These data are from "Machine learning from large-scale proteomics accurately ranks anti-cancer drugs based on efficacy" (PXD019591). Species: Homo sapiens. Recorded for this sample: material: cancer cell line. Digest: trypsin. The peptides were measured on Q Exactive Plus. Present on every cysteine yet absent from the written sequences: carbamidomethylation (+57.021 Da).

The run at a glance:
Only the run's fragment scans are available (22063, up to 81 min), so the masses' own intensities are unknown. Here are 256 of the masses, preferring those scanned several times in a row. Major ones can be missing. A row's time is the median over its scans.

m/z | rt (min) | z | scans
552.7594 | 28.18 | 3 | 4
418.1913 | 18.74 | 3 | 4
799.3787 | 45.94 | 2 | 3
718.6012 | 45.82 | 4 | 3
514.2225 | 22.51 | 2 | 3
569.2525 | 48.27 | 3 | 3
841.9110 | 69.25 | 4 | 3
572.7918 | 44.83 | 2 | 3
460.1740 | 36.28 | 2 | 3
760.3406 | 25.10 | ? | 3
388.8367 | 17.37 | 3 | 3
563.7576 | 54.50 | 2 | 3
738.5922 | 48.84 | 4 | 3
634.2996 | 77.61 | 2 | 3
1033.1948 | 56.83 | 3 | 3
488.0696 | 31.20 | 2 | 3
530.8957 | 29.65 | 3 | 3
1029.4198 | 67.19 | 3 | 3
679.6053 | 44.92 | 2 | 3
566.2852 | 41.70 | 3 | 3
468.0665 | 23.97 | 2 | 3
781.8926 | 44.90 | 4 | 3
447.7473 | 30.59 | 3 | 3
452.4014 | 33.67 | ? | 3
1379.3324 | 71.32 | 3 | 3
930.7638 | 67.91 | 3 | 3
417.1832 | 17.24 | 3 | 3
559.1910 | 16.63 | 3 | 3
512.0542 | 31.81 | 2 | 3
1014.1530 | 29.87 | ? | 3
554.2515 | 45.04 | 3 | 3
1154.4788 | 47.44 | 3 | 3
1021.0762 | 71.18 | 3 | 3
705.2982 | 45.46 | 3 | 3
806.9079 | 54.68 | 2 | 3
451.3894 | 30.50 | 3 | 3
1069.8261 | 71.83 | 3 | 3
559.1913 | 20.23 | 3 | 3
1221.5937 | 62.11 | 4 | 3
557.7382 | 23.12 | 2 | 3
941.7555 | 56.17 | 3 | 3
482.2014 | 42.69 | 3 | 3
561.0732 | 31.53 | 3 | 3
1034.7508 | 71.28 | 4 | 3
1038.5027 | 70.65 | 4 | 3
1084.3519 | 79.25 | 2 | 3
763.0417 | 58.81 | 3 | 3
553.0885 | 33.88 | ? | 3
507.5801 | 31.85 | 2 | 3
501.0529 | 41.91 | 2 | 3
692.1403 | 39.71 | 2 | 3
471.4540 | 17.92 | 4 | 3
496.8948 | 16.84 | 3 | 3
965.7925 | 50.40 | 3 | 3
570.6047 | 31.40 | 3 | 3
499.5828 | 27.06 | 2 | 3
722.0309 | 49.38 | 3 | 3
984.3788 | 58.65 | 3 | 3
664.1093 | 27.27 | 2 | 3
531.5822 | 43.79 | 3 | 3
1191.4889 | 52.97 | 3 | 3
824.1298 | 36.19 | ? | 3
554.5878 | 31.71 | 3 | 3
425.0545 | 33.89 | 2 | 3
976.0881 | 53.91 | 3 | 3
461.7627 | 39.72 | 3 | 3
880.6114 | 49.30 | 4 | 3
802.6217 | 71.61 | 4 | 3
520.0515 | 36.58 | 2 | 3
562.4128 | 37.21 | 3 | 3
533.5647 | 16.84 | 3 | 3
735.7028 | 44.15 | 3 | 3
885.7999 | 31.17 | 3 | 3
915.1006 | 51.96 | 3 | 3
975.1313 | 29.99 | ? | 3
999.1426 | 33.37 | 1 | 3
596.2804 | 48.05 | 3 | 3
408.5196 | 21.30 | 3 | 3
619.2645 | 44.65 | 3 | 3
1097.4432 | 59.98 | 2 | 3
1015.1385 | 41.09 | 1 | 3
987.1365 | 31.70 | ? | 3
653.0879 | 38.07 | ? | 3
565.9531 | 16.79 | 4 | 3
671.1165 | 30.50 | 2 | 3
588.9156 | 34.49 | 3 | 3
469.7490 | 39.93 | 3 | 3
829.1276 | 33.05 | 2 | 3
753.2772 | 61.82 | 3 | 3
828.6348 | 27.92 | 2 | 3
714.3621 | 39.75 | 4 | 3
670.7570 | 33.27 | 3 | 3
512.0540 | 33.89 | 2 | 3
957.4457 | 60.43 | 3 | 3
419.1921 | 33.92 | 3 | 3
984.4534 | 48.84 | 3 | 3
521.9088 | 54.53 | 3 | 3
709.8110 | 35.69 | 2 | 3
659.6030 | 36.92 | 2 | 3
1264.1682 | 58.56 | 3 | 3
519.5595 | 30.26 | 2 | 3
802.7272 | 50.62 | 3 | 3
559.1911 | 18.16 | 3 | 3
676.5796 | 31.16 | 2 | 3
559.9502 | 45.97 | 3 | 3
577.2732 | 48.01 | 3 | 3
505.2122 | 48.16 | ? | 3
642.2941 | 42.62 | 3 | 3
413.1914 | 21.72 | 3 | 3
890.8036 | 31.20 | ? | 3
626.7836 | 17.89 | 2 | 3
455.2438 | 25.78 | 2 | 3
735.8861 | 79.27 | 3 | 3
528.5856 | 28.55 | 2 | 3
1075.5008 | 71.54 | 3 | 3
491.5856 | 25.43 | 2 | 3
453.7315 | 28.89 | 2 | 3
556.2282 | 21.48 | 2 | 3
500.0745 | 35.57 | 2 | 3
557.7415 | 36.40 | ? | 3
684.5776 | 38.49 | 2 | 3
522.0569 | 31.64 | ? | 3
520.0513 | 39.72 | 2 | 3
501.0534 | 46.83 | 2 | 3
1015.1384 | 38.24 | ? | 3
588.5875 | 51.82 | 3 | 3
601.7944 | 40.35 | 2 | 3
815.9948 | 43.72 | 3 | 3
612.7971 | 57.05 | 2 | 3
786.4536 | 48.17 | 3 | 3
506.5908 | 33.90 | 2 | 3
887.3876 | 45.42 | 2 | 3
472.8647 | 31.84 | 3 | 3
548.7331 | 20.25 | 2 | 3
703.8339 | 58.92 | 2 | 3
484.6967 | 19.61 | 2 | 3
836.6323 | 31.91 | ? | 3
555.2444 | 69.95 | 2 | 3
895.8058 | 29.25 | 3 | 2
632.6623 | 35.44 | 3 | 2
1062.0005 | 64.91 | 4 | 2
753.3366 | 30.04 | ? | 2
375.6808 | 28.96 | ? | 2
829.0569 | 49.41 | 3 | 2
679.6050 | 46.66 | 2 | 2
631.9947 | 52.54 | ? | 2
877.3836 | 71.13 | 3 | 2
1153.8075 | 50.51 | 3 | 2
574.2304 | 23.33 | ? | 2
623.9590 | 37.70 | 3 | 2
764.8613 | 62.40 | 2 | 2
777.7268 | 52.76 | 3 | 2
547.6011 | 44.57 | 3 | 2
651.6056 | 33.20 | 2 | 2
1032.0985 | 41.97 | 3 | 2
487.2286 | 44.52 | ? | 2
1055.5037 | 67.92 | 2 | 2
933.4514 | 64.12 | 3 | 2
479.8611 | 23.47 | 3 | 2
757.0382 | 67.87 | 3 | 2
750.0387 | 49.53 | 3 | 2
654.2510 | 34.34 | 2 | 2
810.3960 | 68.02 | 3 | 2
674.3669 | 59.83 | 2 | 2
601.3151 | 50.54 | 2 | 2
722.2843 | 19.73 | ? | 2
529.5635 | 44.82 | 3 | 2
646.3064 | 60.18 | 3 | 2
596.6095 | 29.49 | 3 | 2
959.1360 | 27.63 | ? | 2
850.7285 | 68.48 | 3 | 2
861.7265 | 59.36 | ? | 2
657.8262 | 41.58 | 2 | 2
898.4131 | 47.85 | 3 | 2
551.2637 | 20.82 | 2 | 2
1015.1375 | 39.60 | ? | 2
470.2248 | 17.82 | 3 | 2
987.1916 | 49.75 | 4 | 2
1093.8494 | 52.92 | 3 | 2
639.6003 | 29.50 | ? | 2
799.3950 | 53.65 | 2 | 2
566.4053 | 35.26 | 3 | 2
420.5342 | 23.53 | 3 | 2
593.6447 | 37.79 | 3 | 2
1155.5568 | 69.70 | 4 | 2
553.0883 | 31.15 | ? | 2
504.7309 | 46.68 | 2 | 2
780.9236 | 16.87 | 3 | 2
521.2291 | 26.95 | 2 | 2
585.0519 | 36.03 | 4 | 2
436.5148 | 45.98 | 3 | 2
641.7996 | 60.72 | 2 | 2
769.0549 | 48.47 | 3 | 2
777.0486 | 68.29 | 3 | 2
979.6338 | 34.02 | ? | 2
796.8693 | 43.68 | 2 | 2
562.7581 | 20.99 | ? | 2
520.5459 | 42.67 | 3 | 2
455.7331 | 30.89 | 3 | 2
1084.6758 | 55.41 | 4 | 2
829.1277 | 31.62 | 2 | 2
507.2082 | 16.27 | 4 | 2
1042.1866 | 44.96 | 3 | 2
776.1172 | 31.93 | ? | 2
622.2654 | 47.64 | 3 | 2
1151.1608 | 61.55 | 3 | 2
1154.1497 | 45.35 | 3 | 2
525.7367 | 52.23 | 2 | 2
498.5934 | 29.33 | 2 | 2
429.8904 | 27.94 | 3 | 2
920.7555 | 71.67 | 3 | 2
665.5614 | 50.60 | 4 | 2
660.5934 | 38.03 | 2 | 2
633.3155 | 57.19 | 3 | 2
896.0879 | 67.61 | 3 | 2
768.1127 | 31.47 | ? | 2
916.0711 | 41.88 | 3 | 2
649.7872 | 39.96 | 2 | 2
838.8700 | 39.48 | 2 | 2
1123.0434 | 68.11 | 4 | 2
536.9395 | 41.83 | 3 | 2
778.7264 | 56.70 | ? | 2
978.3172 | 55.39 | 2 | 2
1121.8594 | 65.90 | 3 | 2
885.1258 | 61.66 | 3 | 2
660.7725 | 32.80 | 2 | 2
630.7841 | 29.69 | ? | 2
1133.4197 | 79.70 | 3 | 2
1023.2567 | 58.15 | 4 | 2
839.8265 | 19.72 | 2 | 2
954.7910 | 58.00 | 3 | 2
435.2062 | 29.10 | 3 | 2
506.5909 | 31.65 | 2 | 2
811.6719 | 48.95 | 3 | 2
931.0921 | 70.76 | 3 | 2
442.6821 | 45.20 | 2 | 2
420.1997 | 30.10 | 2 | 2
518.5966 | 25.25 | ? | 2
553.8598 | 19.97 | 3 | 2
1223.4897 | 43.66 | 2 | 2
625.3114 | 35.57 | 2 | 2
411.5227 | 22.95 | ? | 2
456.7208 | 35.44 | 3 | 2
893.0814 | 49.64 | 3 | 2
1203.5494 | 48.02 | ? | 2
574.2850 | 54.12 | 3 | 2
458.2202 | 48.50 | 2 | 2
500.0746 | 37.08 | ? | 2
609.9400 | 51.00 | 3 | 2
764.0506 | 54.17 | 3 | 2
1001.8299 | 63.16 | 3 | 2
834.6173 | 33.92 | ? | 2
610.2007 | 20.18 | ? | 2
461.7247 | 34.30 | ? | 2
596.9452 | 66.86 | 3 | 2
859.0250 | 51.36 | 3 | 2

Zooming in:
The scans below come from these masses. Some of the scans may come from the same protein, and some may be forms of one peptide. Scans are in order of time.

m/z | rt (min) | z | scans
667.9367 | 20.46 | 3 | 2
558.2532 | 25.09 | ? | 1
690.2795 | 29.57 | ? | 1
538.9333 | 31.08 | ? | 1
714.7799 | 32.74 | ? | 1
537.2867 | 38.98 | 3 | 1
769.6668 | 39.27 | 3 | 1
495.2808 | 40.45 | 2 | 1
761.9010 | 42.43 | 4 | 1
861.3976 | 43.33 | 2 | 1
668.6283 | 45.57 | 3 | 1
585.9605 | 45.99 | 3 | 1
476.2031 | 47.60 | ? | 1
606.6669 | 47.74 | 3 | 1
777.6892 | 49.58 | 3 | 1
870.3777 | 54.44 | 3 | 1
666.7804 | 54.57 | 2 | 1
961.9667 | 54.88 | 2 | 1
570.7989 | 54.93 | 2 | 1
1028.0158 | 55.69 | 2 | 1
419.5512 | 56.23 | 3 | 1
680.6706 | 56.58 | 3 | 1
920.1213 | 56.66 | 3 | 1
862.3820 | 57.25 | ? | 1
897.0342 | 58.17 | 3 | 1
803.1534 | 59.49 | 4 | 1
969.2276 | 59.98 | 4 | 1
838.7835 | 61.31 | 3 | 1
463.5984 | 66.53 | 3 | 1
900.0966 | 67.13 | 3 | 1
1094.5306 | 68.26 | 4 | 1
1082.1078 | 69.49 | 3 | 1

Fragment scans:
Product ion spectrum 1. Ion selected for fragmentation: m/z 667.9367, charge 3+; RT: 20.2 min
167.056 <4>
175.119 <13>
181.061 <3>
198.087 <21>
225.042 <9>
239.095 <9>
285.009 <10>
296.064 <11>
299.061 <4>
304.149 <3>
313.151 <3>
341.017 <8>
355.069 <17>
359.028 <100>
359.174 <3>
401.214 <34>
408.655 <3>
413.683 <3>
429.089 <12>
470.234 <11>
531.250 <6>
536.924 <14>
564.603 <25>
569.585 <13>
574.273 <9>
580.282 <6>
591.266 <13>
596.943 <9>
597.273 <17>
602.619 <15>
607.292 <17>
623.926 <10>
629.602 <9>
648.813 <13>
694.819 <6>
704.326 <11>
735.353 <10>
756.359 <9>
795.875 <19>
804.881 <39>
Peak labels:
y14-H3PO4 2+: 804.88
y3: 401.21
b2-H3PO4: 198.09
y5-H3PO4: 607.29
y1: 175.12
y11-H3PO4 2+: 648.81
y14 3+: 569.59
b2: 296.06
y4-H3PO4: 470.23
y6-H3PO4: 735.35
y13-H3PO4 2+: 756.36
y10-H3PO4 2+: 580.28
y6-NH3 2+: 408.66
y5-H3PO4 2+: 304.15
internal-PSQ: 313.15
Top candidate: NT(ph)PSQHSHSIQHS(ph)PER
Estimated confidence: firm

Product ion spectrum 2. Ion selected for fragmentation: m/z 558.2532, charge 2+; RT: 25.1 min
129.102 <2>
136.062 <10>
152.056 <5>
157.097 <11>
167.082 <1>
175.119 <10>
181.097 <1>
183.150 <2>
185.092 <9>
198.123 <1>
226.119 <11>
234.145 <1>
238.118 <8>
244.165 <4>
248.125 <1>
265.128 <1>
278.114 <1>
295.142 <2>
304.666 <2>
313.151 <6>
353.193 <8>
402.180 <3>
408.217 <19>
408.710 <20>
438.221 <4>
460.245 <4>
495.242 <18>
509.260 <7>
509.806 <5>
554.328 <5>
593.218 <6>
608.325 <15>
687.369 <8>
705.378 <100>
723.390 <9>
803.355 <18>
Peak labels:
y7-H3PO4: 705.38
y7: 803.36
y5-H3PO4: 495.24
y6-H3PO4: 608.33
a2: 157.10
internal-PQ: 226.12
y1: 175.12
b2: 185.09
y7-H3PO4 2+: 353.19
precursor-H3PO4 2+: 509.26
b3: 313.15
y5: 593.22
y4-H3PO4: 438.22
y7 2+: 402.18
y6-H3PO4 2+: 304.67
b3-H2O: 295.14
internal-PQ-CO: 198.12
y5-H3PO4 2+: 248.13
b2-H2O: 167.08
Top candidate: SPQPLGGS(ph)HR
Estimated confidence: firm

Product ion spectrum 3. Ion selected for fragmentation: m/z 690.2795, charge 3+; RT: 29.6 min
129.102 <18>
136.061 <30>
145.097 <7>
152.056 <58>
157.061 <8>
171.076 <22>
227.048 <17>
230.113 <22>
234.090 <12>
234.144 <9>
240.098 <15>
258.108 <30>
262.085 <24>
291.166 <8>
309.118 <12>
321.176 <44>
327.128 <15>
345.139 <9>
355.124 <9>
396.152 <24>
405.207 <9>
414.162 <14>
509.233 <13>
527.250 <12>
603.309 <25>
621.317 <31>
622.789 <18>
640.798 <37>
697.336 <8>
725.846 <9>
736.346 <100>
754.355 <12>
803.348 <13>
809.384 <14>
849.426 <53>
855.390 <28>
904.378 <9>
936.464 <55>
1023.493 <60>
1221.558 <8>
Peak labels:
y18-H3PO4 2+: 855.39
y6: 603.31
b2: 262.09
y1-H2O: 129.10
y8-H3PO4: 809.38
y16 2+: 803.35
a2: 234.09
y16-H3PO4 2+: 754.36
y15-H3PO4 2+: 725.85
y4: 405.21
y18 2+: 904.38
y3: 291.17
y14-H3PO4 2+: 697.34
Top candidate: TCSDGGPSSELAHS(ph)PTNSGK
Estimated confidence: good

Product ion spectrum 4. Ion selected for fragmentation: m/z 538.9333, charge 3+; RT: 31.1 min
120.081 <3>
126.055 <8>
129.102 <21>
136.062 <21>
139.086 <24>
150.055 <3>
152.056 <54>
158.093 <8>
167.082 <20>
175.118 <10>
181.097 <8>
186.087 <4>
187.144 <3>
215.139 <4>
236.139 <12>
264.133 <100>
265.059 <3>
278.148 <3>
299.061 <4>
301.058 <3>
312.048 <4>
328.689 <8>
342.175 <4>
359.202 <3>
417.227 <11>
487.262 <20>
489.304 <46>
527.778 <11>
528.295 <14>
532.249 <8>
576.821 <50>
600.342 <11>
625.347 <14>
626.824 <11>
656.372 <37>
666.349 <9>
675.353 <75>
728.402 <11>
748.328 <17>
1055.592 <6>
Peak labels:
y11 2+: 576.82
y6: 656.37
b2-H3PO4: 167.08
y10 2+: 528.30
y12 2+: 625.35
y1: 175.12
y6 2+: 328.69
y1-NH3: 158.09
y10: 1055.59
b2: 265.06
Top candidate: S(ph)PTPPPSSKPSSIPR
Estimated confidence: good

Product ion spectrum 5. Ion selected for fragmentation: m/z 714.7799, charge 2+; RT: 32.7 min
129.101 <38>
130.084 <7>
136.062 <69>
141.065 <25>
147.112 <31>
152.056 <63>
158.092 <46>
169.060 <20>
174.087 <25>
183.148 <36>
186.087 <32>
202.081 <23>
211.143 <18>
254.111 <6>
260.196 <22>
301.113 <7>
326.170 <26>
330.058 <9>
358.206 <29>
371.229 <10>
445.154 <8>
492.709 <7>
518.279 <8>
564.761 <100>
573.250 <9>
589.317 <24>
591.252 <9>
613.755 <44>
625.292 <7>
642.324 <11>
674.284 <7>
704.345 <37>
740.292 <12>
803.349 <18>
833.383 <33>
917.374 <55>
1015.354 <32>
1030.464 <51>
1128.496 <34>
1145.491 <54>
Peak labels:
y10-H3PO4: 1145.49
y9-H3PO4: 1030.46
a2: 158.09
y1-H2O: 129.10
y6: 704.35
y7: 833.38
b2: 186.09
y1: 147.11
y5: 589.32
y2: 260.20
b2-NH3: 169.06
y3-H2O: 371.23
y10-H3PO4 2+: 573.25
y4: 518.28
internal-EDAE: 445.15
b3: 301.11
Top candidate: NADS(ph)QEDAEELK
Estimated confidence: firm

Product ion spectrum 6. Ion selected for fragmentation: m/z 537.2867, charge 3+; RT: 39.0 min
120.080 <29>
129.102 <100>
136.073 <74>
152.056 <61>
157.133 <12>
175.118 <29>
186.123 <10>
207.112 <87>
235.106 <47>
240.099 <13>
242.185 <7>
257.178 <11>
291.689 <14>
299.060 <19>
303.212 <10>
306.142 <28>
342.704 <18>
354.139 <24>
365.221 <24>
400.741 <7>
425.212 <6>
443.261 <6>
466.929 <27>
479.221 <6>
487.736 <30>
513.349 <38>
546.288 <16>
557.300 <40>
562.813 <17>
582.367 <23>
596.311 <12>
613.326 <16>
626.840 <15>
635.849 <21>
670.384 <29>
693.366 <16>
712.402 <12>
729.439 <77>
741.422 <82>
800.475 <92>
Peak labels:
y7-H3PO4: 800.48
y6-H3PO4: 729.44
y4: 513.35
y1: 175.12
immonium F: 120.08
y6-H3PO4 2+: 365.22
y5-H3PO4: 582.37
y11-H3PO4 2+: 635.85
b5: 613.33
y5-H3PO4 2+: 291.69
b6: 712.40
y4 2+: 257.18
y2: 303.21
b2: 242.19
y7-H3PO4 2+: 400.74
Top candidate: LKEQNVAFS(ph)PLKR
Estimated confidence: firm

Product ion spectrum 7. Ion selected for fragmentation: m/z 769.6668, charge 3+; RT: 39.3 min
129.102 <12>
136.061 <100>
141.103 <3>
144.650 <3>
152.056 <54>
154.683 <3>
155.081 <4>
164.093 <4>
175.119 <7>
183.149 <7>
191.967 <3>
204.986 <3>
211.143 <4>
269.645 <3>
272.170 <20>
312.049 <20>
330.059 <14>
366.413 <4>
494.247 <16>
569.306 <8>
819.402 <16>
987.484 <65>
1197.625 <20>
Peak labels:
y9: 987.48
y11: 1197.63
y2: 272.17
y9 2+: 494.25
y7: 819.40
y5: 569.31
y1: 175.12
Top candidate: MS(ph)SRSS(ph)DAKPLPASYPAEPR
Estimated confidence: speculative
Close rivals: MSSRS(ph)S(ph)DAKPLPASYPAEPR, speculative; MSS(ph)RSS(ph)DAKPLPASYPAEPR, speculative; MS(ph)SRS(ph)SDAKPLPASYPAEPR, speculative
These differ only in where the modification sits.

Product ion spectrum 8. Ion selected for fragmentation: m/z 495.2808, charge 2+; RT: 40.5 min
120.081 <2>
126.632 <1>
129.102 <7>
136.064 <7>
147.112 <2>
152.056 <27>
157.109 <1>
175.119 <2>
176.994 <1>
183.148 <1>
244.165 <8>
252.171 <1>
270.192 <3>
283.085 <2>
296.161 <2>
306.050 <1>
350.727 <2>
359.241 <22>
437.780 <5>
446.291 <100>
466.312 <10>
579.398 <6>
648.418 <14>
Peak labels:
precursor-H3PO4 2+: 446.29
b6-H3PO4: 648.42
b4: 466.31
y2: 244.17
y1-H2O: 129.10
b5: 579.40
b2: 270.19
y1: 147.11
Top candidate: RIPVLS(ph)PK
Estimated confidence: firm

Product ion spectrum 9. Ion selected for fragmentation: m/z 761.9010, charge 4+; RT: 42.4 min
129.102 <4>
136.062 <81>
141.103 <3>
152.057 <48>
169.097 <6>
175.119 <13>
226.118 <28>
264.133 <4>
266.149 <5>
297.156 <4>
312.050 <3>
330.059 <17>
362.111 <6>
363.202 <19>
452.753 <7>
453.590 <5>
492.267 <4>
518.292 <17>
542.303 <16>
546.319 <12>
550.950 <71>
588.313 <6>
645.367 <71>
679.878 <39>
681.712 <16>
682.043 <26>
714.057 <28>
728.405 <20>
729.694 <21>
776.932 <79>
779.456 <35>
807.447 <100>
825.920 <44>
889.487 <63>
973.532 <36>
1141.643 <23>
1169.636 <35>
Peak labels:
b9: 807.45
y15-H3PO4 2+: 776.93
y15 3+: 550.95
y12 2+: 645.37
y17-H3PO4 2+: 889.49
y15 2+: 825.92
y13-H3PO4 2+: 679.88
y19-H3PO4 2+: 973.53
b13: 1169.64
a9: 779.46
b3-H2O: 226.12
a13: 1141.64
y14-H3PO4 2+: 728.41
internal-PPAP: 363.20
b6: 542.30
y1: 175.12
y10 2+: 546.32
b10 2+: 452.75
internal-PPPAPQ: 588.31
internal-PA: 169.10
internal-PPS(ph): 362.11
internal-PPA: 266.15
b4-H2O: 297.16
internal-PA-CO: 141.10
Top candidate: AATAARPPAPPPAPQPPS(ph)PTPSPPRPTLAR
Estimated confidence: good

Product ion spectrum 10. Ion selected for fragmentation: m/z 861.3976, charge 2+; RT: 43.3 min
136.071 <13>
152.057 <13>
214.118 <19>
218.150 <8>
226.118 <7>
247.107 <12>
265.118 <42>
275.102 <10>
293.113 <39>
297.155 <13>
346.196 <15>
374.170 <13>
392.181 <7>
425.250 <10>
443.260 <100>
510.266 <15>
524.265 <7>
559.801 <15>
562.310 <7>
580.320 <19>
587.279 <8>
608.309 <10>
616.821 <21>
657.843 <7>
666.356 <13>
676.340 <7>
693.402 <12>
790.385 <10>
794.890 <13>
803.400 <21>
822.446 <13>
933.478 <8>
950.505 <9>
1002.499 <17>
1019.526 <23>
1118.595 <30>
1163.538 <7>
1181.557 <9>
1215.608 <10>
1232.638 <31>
Peak labels:
y5: 443.26
a2: 265.12
b2: 293.11
y12-H3PO4: 1232.64
y11-H3PO4: 1118.60
y10-H3PO4: 1019.53
y12-H3PO4 2+: 616.82
y6: 580.32
internal-VN: 214.12
y10-H3PO4 2+: 510.27
y11-H3PO4 2+: 559.80
internal-PGAA: 297.16
b3-H2O: 374.17
y8: 822.45
y13-H3PO4 2+: 666.36
y7: 693.40
b2-H2O: 275.10
b10-H3PO4: 1181.56
y9: 950.51
y2: 218.15
b5-H2O: 587.28
y9-NH3: 933.48
internal-PGA: 226.12
b3: 392.18
Top candidate: EYVNVS(ph)QELHPGAAK
Estimated confidence: firm

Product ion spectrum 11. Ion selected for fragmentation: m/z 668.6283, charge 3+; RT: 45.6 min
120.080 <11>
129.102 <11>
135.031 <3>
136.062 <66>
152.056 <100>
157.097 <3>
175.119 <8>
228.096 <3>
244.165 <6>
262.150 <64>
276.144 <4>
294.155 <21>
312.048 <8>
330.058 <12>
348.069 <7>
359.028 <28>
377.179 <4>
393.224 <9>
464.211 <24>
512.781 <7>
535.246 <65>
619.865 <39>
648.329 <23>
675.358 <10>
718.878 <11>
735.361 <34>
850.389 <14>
Peak labels:
y5: 535.25
y2: 262.15
y7: 735.36
y4: 464.21
y6: 648.33
b3: 294.16
y8: 850.39
immonium F: 120.08
a2: 129.10
b4: 393.22
y1: 175.12
b3-H2O: 276.14
y3: 377.18
b2: 157.10
Top candidate: GVHVS(ph)FTTGSTDSLASDSR
Estimated confidence: speculative
Close rivals: GVHVSFTTGS(ph)TDSLASDSR, speculative; GVHVSFT(ph)TGSTDSLASDSR, speculative; GVHVSFTT(ph)GSTDSLASDSR, speculative
These differ only in where the modification sits.

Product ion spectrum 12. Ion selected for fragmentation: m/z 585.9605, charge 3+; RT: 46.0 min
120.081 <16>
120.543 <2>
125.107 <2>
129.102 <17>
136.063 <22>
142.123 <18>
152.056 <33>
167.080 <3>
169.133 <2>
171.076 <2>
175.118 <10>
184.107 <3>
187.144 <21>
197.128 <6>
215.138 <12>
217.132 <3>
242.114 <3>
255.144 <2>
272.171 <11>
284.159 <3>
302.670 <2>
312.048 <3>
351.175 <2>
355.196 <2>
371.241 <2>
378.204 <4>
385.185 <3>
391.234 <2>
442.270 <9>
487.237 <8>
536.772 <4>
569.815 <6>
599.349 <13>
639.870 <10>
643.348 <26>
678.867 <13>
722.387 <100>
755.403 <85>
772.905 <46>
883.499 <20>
Peak labels:
y14-H3PO4 2+: 722.39
y7: 755.40
y15-H3PO4 2+: 772.91
y12-H3PO4 2+: 643.35
a2: 187.14
y8: 883.50
immonium F: 120.08
y13-H3PO4 2+: 678.87
b2: 215.14
y2: 272.17
y1: 175.12
y4: 442.27
y11-H3PO4 2+: 569.82
b2-H2O: 197.13
y7 2+: 378.20
b3-H2O: 284.16
y2-NH3: 255.14
y3: 371.24
b4-H2O: 355.20
Top candidate: ITSAFS(ph)SVKPSEAVPR
Estimated confidence: fair
Close rivals: ITSAFSS(ph)VKPSEAVPR, speculative
These differ only in where the modification sits.

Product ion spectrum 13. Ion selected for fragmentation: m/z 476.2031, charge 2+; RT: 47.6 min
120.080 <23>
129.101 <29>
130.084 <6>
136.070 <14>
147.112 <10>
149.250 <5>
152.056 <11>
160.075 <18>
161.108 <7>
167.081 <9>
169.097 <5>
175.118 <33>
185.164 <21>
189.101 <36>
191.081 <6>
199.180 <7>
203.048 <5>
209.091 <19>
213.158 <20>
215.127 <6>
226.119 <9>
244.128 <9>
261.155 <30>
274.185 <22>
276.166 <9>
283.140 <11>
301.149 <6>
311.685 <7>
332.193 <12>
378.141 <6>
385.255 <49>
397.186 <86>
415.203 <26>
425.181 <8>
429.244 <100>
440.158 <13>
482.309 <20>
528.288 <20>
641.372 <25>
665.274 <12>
Peak labels:
y4: 429.24
y2: 261.16
y1-H2O: 129.10
immonium F: 120.08
b2: 209.09
y3: 332.19
internal-PAN: 283.14
y1: 147.11
y2-NH3: 244.13
b4-H3PO4: 425.18
b2-H2O: 191.08
y1-NH3: 130.08
y4 2+: 215.13
Top candidate: (pyro)-QPS(ph)FPANK
Estimated confidence: firm

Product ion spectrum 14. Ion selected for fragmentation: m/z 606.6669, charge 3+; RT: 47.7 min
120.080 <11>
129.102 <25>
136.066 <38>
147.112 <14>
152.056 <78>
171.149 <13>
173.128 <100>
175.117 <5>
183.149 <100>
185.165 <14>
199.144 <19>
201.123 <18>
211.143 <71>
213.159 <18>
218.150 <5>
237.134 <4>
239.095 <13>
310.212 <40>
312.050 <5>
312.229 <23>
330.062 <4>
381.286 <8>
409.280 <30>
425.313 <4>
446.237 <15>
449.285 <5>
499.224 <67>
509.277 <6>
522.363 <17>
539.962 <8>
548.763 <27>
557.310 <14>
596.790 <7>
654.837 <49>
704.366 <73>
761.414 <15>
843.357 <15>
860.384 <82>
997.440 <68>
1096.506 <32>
Peak labels:
internal-LP-CO: 183.15
a2: 173.13
y8: 860.38
y13 2+: 704.37
internal-LP: 211.14
y9: 997.44
y9 2+: 499.22
y12 2+: 654.84
internal-PLV: 310.21
y10: 1096.51
internal-PLVV: 409.28
y10 2+: 548.76
y1-H2O: 129.10
internal-LVV: 312.23
internal-VV: 199.14
internal-LV: 213.16
b2: 201.12
internal-PLVVI: 522.36
y8-NH3: 843.36
y4: 446.24
internal-LV-CO: 185.17
y1: 147.11
internal-VV-CO: 171.15
y15 3+: 539.96
y11-NH3 2+: 596.79
internal-VIVH: 449.29
y2: 218.15
internal-LVVI: 425.31
internal-VH: 237.13
Top candidate: SLPLVVIVHGNQDNNAK
Estimated confidence: firm

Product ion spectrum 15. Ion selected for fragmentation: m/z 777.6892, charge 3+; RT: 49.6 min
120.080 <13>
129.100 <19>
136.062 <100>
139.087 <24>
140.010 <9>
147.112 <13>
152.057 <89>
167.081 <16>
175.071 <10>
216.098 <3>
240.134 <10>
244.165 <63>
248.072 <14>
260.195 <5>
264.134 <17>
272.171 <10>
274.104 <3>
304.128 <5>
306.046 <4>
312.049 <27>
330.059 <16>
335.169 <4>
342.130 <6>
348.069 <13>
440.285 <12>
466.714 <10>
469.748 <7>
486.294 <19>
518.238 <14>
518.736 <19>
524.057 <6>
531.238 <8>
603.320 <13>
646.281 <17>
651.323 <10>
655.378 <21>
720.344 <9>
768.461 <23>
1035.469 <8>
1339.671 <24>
Peak labels:
y2: 244.17
y12: 1339.67
y7: 768.46
y6: 655.38
immonium F: 120.08
y1: 147.11
y4: 440.29
internal-PPATHF: 651.32
b2: 175.07
internal-PDE: 342.13
Top candidate: SSS(ph)PPATHFPDETEITNPVPK
Estimated confidence: tentative
Close rivals: SSSPPAT(ph)HFPDETEITNPVPK, speculative
These differ only in where the modification sits.

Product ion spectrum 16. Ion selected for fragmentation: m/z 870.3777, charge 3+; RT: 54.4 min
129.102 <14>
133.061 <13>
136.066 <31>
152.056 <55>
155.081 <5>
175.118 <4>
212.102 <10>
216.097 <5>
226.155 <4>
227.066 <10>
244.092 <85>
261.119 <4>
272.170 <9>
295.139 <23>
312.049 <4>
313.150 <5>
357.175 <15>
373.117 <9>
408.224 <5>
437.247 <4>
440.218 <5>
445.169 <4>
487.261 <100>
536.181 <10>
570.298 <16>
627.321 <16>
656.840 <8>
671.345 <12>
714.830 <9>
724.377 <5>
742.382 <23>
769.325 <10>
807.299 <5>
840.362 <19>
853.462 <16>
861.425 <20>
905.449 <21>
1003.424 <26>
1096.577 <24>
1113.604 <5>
Peak labels:
y5: 487.26
b2: 244.09
y9: 1003.42
y8-H3PO4: 742.38
y9-H3PO4: 905.45
y8: 840.36
y6-H3PO4: 570.30
b3: 357.18
y7-H3PO4: 671.35
y7: 769.33
b2-NH3: 227.07
internal-PGG: 212.10
internal-PDCY: 536.18
internal-PDC: 373.12
y14 2+: 714.83
internal-TPGG: 313.15
internal-PG: 155.08
a2: 216.10
y1: 175.12
Top candidate: DQLPDCYSTTPGGTLYATT(ph)PGGTR
Estimated confidence: good

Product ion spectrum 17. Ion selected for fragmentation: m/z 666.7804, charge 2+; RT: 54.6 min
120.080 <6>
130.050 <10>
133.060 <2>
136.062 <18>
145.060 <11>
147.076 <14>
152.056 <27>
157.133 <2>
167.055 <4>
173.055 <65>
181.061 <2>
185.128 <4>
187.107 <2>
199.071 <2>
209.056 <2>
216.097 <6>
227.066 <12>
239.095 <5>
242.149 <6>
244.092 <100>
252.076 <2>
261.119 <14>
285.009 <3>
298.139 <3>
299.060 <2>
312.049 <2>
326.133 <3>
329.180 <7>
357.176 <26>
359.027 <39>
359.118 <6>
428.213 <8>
Peak labels: no assignments
Top candidate: unknown

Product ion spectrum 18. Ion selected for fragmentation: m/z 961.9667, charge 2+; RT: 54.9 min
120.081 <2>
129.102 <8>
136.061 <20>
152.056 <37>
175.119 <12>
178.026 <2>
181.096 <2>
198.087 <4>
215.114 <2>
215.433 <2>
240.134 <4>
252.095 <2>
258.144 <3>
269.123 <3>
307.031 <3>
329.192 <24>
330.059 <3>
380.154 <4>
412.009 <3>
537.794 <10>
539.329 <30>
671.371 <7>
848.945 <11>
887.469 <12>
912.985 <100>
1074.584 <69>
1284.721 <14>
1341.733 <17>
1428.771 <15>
Peak labels:
precursor-H3PO4 2+: 912.99
y10: 1074.58
y5: 539.33
y3: 329.19
y13: 1341.73
y14: 1428.77
y12: 1284.72
y1: 175.12
y17-H3PO4 2+: 848.95
y10 2+: 537.79
y13 2+: 671.37
b3-H3PO4: 198.09
immonium F: 120.08
y2-NH3: 215.11
Top candidate: GAS(ph)QASGPLPGPHFPLPGR
Estimated confidence: firm

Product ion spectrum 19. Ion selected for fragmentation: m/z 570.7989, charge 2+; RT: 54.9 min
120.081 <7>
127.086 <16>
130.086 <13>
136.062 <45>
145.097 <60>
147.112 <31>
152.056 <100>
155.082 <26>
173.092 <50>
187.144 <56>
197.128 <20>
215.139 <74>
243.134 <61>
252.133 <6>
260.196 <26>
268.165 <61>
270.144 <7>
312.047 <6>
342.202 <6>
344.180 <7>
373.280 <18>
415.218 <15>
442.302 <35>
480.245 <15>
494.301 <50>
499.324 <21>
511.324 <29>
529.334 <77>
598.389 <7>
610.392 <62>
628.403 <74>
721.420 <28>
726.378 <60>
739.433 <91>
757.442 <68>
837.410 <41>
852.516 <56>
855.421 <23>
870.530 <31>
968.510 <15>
Peak labels:
y5-H3PO4: 529.33
y6-H3PO4: 628.40
internal-TL: 215.14
y7-H3PO4: 757.44
b3-H2O: 268.17
internal-LE: 243.13
y6: 726.38
a2: 145.10
internal-TL-CO: 187.14
b2: 173.09
y7-H2O: 837.41
y4-H3PO4: 442.30
y8-H3PO4: 870.53
y1: 147.11
b2-H2O: 155.08
y2: 260.20
y7: 855.42
internal-TL-H2O: 197.13
y3: 373.28
b4: 415.22
y8: 968.51
y1-NH3: 130.09
internal-TLE: 344.18
internal-LEV: 342.20
Top candidate: ATLEVSS(ph)IIK
Estimated confidence: good
Close rivals: ATLEVS(ph)SIIK, speculative
These differ only in where the modification sits.

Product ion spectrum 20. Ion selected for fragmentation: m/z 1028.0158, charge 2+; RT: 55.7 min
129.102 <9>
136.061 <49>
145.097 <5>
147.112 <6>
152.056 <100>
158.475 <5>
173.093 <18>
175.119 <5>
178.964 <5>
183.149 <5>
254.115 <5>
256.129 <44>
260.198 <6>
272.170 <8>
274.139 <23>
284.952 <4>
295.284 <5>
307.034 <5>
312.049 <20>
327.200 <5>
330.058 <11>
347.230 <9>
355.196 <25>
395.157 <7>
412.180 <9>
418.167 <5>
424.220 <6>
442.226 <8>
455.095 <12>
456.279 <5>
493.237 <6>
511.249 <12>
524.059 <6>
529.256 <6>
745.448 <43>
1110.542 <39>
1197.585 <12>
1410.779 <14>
Peak labels:
b3-H2O: 256.13
y7: 745.45
y10: 1110.54
b4-H2O: 355.20
b3: 274.14
b2: 173.09
y14-H3PO4: 1410.78
y11: 1197.59
y3: 347.23
y1-H2O: 129.10
b5-H2O: 442.23
y1: 147.11
y2: 260.20
b6-H2O: 529.26
a2: 145.10
Top candidate: TATVSSPLTSPTS(ph)PSTLSLK
Estimated confidence: fair
Close rivals: TATVSSPLTSPT(ph)SPSTLSLK, speculative
These differ only in where the modification sits.

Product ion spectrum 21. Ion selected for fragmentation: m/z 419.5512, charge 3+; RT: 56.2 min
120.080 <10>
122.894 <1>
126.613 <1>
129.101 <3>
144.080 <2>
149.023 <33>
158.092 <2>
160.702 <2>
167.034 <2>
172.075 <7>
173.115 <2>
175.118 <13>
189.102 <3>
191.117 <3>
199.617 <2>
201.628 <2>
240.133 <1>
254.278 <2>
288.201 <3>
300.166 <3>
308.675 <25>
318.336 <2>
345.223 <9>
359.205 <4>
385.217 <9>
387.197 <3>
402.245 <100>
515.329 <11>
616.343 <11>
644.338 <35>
Peak labels:
y4: 402.25
b6-H3PO4: 644.34
y1: 175.12
y5: 515.33
immonium F: 120.08
y4-NH3: 385.22
y3: 345.22
y2: 288.20
y3 2+: 173.12
y4 2+: 201.63
y1-NH3: 158.09
b2-H2O: 240.13
Top candidate: KEGLS(ph)FLGGLR
Estimated confidence: firm

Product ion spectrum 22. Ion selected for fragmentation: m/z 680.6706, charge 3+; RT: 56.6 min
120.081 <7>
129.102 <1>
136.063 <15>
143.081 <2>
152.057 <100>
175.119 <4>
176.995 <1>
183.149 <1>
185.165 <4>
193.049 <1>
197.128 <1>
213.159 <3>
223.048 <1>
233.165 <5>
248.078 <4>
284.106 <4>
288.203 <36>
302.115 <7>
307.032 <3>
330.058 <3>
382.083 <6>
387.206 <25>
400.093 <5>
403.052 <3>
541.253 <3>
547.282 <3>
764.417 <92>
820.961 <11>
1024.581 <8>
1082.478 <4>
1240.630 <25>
Peak labels:
y14 2+: 764.42
y2: 288.20
y15 2+: 820.96
y10: 1024.58
b3-H3PO4: 302.12
b3-H2O: 382.08
b3: 400.09
internal-LV-CO: 185.17
y1: 175.12
y5: 547.28
internal-LV: 213.16
Top candidate: S(ph)MTLPSYRPAPLVSGDLR
Estimated confidence: fair
Close rivals: SMT(ph)LPSYRPAPLVSGDLR, speculative
These differ only in where the modification sits.

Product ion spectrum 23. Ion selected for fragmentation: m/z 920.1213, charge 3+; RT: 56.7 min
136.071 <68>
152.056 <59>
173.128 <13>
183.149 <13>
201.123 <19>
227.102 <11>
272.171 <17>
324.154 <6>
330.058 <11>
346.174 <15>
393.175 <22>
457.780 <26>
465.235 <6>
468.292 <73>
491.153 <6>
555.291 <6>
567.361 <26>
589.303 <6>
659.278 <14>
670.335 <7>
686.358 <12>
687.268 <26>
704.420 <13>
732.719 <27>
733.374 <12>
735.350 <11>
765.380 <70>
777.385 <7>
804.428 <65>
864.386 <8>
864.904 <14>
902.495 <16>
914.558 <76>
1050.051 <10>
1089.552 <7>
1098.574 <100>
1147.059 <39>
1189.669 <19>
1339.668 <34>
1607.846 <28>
Peak labels:
y21-H3PO4 2+: 1098.57
y8: 914.56
y4: 468.29
y15 2+: 804.43
y15: 1607.85
y5: 567.36
y8 2+: 457.78
b2: 201.12
y11: 1189.67
y2: 272.17
y17 2+: 902.50
b3-H2O: 346.17
y6: 704.42
a2: 173.13
internal-PE: 227.10
y20-H3PO4 2+: 1050.05
internal-PPES(ph): 491.15
internal-PPE: 324.15
b4: 465.24
Top candidate: ISYTPPES(ph)PVPSYASSTPLHVPVPR
Estimated confidence: good

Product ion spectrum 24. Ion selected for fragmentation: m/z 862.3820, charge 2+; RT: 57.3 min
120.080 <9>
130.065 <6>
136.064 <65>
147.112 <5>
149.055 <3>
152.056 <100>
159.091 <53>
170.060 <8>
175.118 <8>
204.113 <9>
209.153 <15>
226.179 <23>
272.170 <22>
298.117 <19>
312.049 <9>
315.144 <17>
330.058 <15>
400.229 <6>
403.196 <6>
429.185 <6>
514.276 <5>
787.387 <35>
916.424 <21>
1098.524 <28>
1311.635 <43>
Peak labels:
immonium W: 159.09
y11-H3PO4: 1311.64
y6: 787.39
y9-H3PO4: 1098.52
y2: 272.17
y7: 916.42
b2-NH3: 298.12
b2: 315.14
y1: 175.12
b3: 429.19
y3: 400.23
y4: 514.28
Top candidate: WQNVS(ph)LESWNQPR
Estimated confidence: firm

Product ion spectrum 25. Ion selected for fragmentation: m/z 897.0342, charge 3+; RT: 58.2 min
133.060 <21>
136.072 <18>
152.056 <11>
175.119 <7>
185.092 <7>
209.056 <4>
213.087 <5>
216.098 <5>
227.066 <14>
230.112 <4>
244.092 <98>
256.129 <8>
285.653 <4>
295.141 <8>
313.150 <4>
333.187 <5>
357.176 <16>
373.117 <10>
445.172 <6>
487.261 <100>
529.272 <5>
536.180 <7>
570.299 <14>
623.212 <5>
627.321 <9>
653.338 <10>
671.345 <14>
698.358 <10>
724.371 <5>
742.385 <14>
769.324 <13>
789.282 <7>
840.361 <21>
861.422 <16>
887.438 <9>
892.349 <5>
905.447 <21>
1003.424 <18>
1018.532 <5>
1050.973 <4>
Relative to scan 16, the neutral mass is about 79.97 Da heavier. Recurring here: scan 16's b2, b3, y1, y5, y7, y8 and y9.
Peak labels:
y5: 487.26
b2: 244.09
y9-H3PO4: 905.45
y8: 840.36
y9: 1003.42
b3: 357.18
y8-H3PO4: 742.39
y6-H3PO4: 570.30
b2-NH3: 227.07
y7-H3PO4: 671.35
y7: 769.32
internal-PDC: 373.12
internal-PD-CO: 185.09
internal-PDCY: 536.18
y1: 175.12
a2: 216.10
y10-H3PO4: 1018.53
b7: 892.35
internal-PDCYS: 623.21
y3: 333.19
internal-PD: 213.09
internal-PGGT: 313.15
y6-H3PO4 2+: 285.65
Top candidate: DQLPDCYSTT(ph)PGGTLYATT(ph)PGGTR
Estimated confidence: tentative
Close rivals: DQLPDCYS(ph)TTPGGTLYATT(ph)PGGTR, speculative; DQLPDCYST(ph)TPGGTLYATT(ph)PGGTR, speculative
These differ only in where the modification sits.

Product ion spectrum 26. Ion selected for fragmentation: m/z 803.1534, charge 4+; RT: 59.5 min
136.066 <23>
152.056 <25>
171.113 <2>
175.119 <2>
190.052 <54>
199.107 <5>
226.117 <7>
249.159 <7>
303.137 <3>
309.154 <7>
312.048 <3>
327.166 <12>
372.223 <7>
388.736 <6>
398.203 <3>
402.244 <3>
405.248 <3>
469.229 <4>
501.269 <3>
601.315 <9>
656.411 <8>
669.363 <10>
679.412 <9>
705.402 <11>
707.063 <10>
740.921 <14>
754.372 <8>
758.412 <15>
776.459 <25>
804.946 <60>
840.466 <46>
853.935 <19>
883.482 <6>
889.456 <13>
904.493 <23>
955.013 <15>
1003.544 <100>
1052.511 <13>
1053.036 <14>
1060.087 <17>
Peak labels:
y7: 776.46
y6: 679.41
b6: 656.41
y3: 372.22
y7 2+: 388.74
Top candidate: KLFAPVPFPSGSTEDVS(ph)PSGPQQPPPLPQK
Estimated confidence: speculative
Close rivals: KLFAPVPFPSGSTEDVSPS(ph)GPQQPPPLPQK, speculative; KLFAPVPFPS(ph)GSTEDVSPSGPQQPPPLPQK, speculative; KLFAPVPFPSGS(ph)TEDVSPSGPQQPPPLPQK, speculative
These differ only in where the modification sits.

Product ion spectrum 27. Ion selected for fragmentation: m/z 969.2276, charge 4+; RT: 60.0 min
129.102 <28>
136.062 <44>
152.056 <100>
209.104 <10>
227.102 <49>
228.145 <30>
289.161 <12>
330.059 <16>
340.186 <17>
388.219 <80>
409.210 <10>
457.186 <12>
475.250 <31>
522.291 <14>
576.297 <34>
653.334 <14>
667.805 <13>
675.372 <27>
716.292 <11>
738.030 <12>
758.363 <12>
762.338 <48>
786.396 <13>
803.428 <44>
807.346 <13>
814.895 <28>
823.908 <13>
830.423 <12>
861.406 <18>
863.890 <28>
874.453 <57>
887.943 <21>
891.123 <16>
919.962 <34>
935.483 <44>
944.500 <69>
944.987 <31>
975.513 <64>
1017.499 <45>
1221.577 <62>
Peak labels:
y4: 388.22
b18-H3PO4 2+: 944.50
y10: 975.51
y12: 1221.58
y9: 874.45
internal-PE: 227.10
y8: 803.43
y6: 576.30
y5: 475.25
y18 2+: 944.99
b2: 228.15
b16-H2O 2+: 863.89
y1-H2O: 129.10
y7: 675.37
b17-H3PO4 2+: 887.94
internal-IPE: 340.19
b15-H2O 2+: 807.35
b16-H3PO4 2+: 823.91
y8-NH3: 786.40
b20 3+: 738.03
b13 2+: 716.29
Top candidate: RAPS(ph)VANVGSHCDLSLKIPEISIQDMTAQVTSPSGK
Estimated confidence: fair
Close rivals: RAPSVANVGS(ph)HCDLSLKIPEISIQDMTAQVTSPSGK, speculative
These differ only in where the modification sits.

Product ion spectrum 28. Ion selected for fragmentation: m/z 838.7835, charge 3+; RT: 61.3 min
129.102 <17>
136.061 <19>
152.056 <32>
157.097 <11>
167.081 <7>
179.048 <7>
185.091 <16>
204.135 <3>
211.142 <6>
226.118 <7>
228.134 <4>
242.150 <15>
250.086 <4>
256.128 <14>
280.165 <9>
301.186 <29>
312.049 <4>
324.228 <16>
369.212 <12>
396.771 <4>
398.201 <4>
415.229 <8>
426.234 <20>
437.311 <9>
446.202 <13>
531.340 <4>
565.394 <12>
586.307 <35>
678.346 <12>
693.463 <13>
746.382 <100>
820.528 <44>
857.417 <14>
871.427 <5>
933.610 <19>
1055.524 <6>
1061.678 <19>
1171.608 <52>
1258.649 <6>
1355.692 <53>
Peak labels:
y7: 746.38
y13: 1355.69
y11: 1171.61
b8-H3PO4: 820.53
y11 2+: 586.31
y3: 301.19
internal-IQPS: 426.23
b10-H3PO4: 1061.68
b9-H3PO4: 933.61
y1-H2O: 129.10
internal-PS: 185.09
internal-PLL: 324.23
internal-IQ: 242.15
y8-NH3: 857.42
b3-H3PO4: 256.13
internal-PSFN: 446.20
b4-H3PO4: 369.21
y13 2+: 678.35
internal-PS-CO: 157.10
internal-PLLI: 437.31
y4: 415.23
internal-QP: 226.12
internal-PS-H2O: 167.08
internal-PL: 211.14
y12: 1258.65
b10-H3PO4 2+: 531.34
y4-NH3: 398.20
y2: 204.14
Top candidate: S(ph)SVLKPLLIQPSPSLQPSFNPGK
Estimated confidence: fair
Close rivals: SS(ph)VLKPLLIQPSPSLQPSFNPGK, speculative
These differ only in where the modification sits.

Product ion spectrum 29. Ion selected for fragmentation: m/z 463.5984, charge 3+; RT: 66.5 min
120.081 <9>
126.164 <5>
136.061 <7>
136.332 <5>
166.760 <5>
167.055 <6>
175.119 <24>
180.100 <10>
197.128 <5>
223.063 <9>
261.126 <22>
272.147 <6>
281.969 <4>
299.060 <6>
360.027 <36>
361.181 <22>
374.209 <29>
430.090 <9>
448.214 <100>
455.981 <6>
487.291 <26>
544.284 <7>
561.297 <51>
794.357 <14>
Peak labels:
y4: 448.21
y5: 561.30
b3: 374.21
b4: 487.29
y1: 175.12
y3: 361.18
b2: 261.13
y5-H2O 2+: 272.15
b2-CH4SO: 197.13
Top candidate: LM(ox)LLLEVISGER
Estimated confidence: firm

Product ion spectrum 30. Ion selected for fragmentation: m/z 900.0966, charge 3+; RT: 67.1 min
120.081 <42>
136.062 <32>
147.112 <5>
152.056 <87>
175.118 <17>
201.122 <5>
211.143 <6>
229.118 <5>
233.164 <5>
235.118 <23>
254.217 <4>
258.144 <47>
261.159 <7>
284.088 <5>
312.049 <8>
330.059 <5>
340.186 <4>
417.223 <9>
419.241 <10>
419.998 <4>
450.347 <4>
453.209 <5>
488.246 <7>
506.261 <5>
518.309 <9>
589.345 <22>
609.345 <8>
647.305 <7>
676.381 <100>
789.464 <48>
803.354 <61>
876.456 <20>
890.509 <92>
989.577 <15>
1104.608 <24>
Peak labels:
y6: 676.38
y8: 890.51
y7: 789.46
b3: 258.14
immonium F: 120.08
y10: 1104.61
internal-PH: 235.12
y5: 589.35
y1: 175.12
y9: 989.58
y3: 419.24
y4: 518.31
b5-H2O: 488.25
internal-LF: 261.16
internal-VT: 201.12
b5: 506.26
internal-LF-CO: 233.16
Top candidate: SGLFTNTEPHS(ph)ITEDVTISAVMLR
Estimated confidence: tentative
Close rivals: SGLFTNTEPHSIT(ph)EDVTISAVMLR, speculative; SGLFTNT(ph)EPHSITEDVTISAVMLR, speculative
These differ only in where the modification sits.

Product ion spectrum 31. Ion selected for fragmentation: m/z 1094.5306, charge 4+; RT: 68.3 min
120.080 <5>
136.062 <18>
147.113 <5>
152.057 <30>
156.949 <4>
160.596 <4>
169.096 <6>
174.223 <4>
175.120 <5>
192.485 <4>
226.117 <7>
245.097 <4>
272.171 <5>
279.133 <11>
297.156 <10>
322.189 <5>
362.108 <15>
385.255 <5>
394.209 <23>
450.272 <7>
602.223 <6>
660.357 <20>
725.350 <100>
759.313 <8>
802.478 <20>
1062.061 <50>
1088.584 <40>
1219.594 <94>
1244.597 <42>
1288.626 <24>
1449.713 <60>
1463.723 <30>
Peak labels: no assignments
Top candidate: no peptide assigned

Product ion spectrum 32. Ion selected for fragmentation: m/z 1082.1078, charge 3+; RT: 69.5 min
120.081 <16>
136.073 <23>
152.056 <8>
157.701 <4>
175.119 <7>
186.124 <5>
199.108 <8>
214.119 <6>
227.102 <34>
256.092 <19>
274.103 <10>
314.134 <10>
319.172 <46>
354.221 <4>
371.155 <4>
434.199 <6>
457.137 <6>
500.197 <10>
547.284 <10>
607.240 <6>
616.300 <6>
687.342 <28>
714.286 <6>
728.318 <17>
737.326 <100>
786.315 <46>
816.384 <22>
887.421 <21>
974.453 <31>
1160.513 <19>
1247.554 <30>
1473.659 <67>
Peak labels:
y15-H3PO4 2+: 737.33
y15-H3PO4: 1473.66
y15 2+: 786.32
y3: 319.17
internal-PE: 227.10
y10-H3PO4: 974.45
y13-H3PO4: 1247.55
y7-H3PO4: 687.34
y8-H3PO4: 816.38
y9-H3PO4: 887.42
b3-H2O: 256.09
y12-H3PO4: 1160.51
immonium F: 120.08
internal-PESGE: 500.20
internal-PES: 314.13
b3: 274.10
y5: 547.28
internal-PE-CO: 199.11
y1: 175.12
y6-H3PO4: 616.30
internal-VN: 214.12
y6: 714.29
y4: 434.20
internal-VN-CO: 186.12
internal-PESG: 371.16
Top candidate: DSAFSMESIDDYVNVPESGESAEAS(ph)LDGSR
Estimated confidence: good

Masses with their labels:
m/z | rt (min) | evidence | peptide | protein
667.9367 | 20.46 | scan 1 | NT(ph)PSQHSHSIQHS(ph)PER | BCLAF1
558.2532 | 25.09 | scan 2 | SPQPLGGS(ph)HR | LAT
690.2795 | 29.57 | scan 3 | TCSDGGPSSELAHS(ph)PTNSGK | PRAG1
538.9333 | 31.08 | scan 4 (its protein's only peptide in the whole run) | S(ph)PTPPPSSKPSSIPR | SUPT20H (rests on one peptide)
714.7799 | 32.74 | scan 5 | NADS(ph)QEDAEELK | JCAD
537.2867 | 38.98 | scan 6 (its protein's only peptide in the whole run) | LKEQNVAFS(ph)PLKR | DPYD (rests on one peptide)
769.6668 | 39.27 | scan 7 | MS(ph)SRSS(ph)DAKPLPASYPAEPR (only a guess) | JCAD, if the peptide is right
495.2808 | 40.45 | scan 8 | RIPVLS(ph)PK | ZC3H14
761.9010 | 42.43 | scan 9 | AATAARPPAPPPAPQPPS(ph)PTPSPPRPTLAR | AKT1S1
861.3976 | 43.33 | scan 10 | EYVNVS(ph)QELHPGAAK | LAT
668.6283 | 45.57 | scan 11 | GVHVS(ph)FTTGSTDSLASDSR (site uncertain) | PRAG1
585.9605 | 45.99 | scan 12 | ITSAFS(ph)SVKPSEAVPR (site uncertain) | JCAD
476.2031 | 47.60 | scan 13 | (pyro)-QPS(ph)FPANK | RAB11FIP1
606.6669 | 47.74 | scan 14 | SLPLVVIVHGNQDNNAK | STAT6
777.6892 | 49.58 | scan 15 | SSS(ph)PPATHFPDETEITNPVPK (site uncertain) | TOP2A
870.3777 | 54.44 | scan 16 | DQLPDCYSTTPGGTLYATT(ph)PGGTR | EIF4EBP3
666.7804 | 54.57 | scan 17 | unknown | -
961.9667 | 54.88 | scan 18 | GAS(ph)QASGPLPGPHFPLPGR | TRIP6
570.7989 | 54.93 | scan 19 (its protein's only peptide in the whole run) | ATLEVSS(ph)IIK (site uncertain) | ARFGAP3 (rests on one peptide)
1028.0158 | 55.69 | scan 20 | TATVSSPLTSPTS(ph)PSTLSLK (site uncertain) | BIN2
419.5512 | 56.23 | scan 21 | KEGLS(ph)FLGGLR | RAB11FIP1
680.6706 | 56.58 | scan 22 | S(ph)MTLPSYRPAPLVSGDLR (site uncertain) | RAB11FIP1
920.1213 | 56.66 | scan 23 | ISYTPPES(ph)PVPSYASSTPLHVPVPR | ETV6
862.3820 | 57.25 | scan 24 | WQNVS(ph)LESWNQPR | JCAD
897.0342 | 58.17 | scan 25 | DQLPDCYSTT(ph)PGGTLYATT(ph)PGGTR (site uncertain) | EIF4EBP3
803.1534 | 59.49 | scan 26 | KLFAPVPFPSGSTEDVS(ph)PSGPQQPPPLPQK (only a guess) | PRAG1, if the peptide is right
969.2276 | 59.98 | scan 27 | RAPS(ph)VANVGSHCDLSLKIPEISIQDMTAQVTSPSGK (site uncertain) | FLNA
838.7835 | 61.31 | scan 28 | S(ph)SVLKPLLIQPSPSLQPSFNPGK (site uncertain) | GON4L (or a close relative)
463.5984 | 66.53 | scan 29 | LM(ox)LLLEVISGER | ACTN4 (or a close relative)
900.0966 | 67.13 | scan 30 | SGLFTNTEPHS(ph)ITEDVTISAVMLR (site uncertain) | NUP107
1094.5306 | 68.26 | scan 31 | unknown | -
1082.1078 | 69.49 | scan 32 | DSAFSMESIDDYVNVPESGESAEAS(ph)LDGSR | LAT

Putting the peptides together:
- Scans 2, 10 and 32: 3 peptides of Linker for activation of T-cells family member 1 (LAT, O43561). These scans cover residues 84-93 and 189-233 of its 262 residues.
- Scans 3 and 11: 2 peptides of Inactive tyrosine-protein kinase PRAG1 (PRAG1, Q86YV5). These scans cover residues 750-788 of its 1406 residues. Scan 26 may belong here too.
- Scans 5, 12 and 24: 3 peptides of Junctional cadherin 5-associated protein (JCAD, Q9P266). These scans cover residues 181-193, 1005-1020 and 1278-1289 of its 1359 residues. Scan 7 may belong here too.
- Scans 13, 21 and 22: 3 peptides of Rab11 family-interacting protein 1 (RAB11FIP1, Q6WKZ4). These scans cover residues 296-306, 392-409 and 658-665 of its 1283 residues.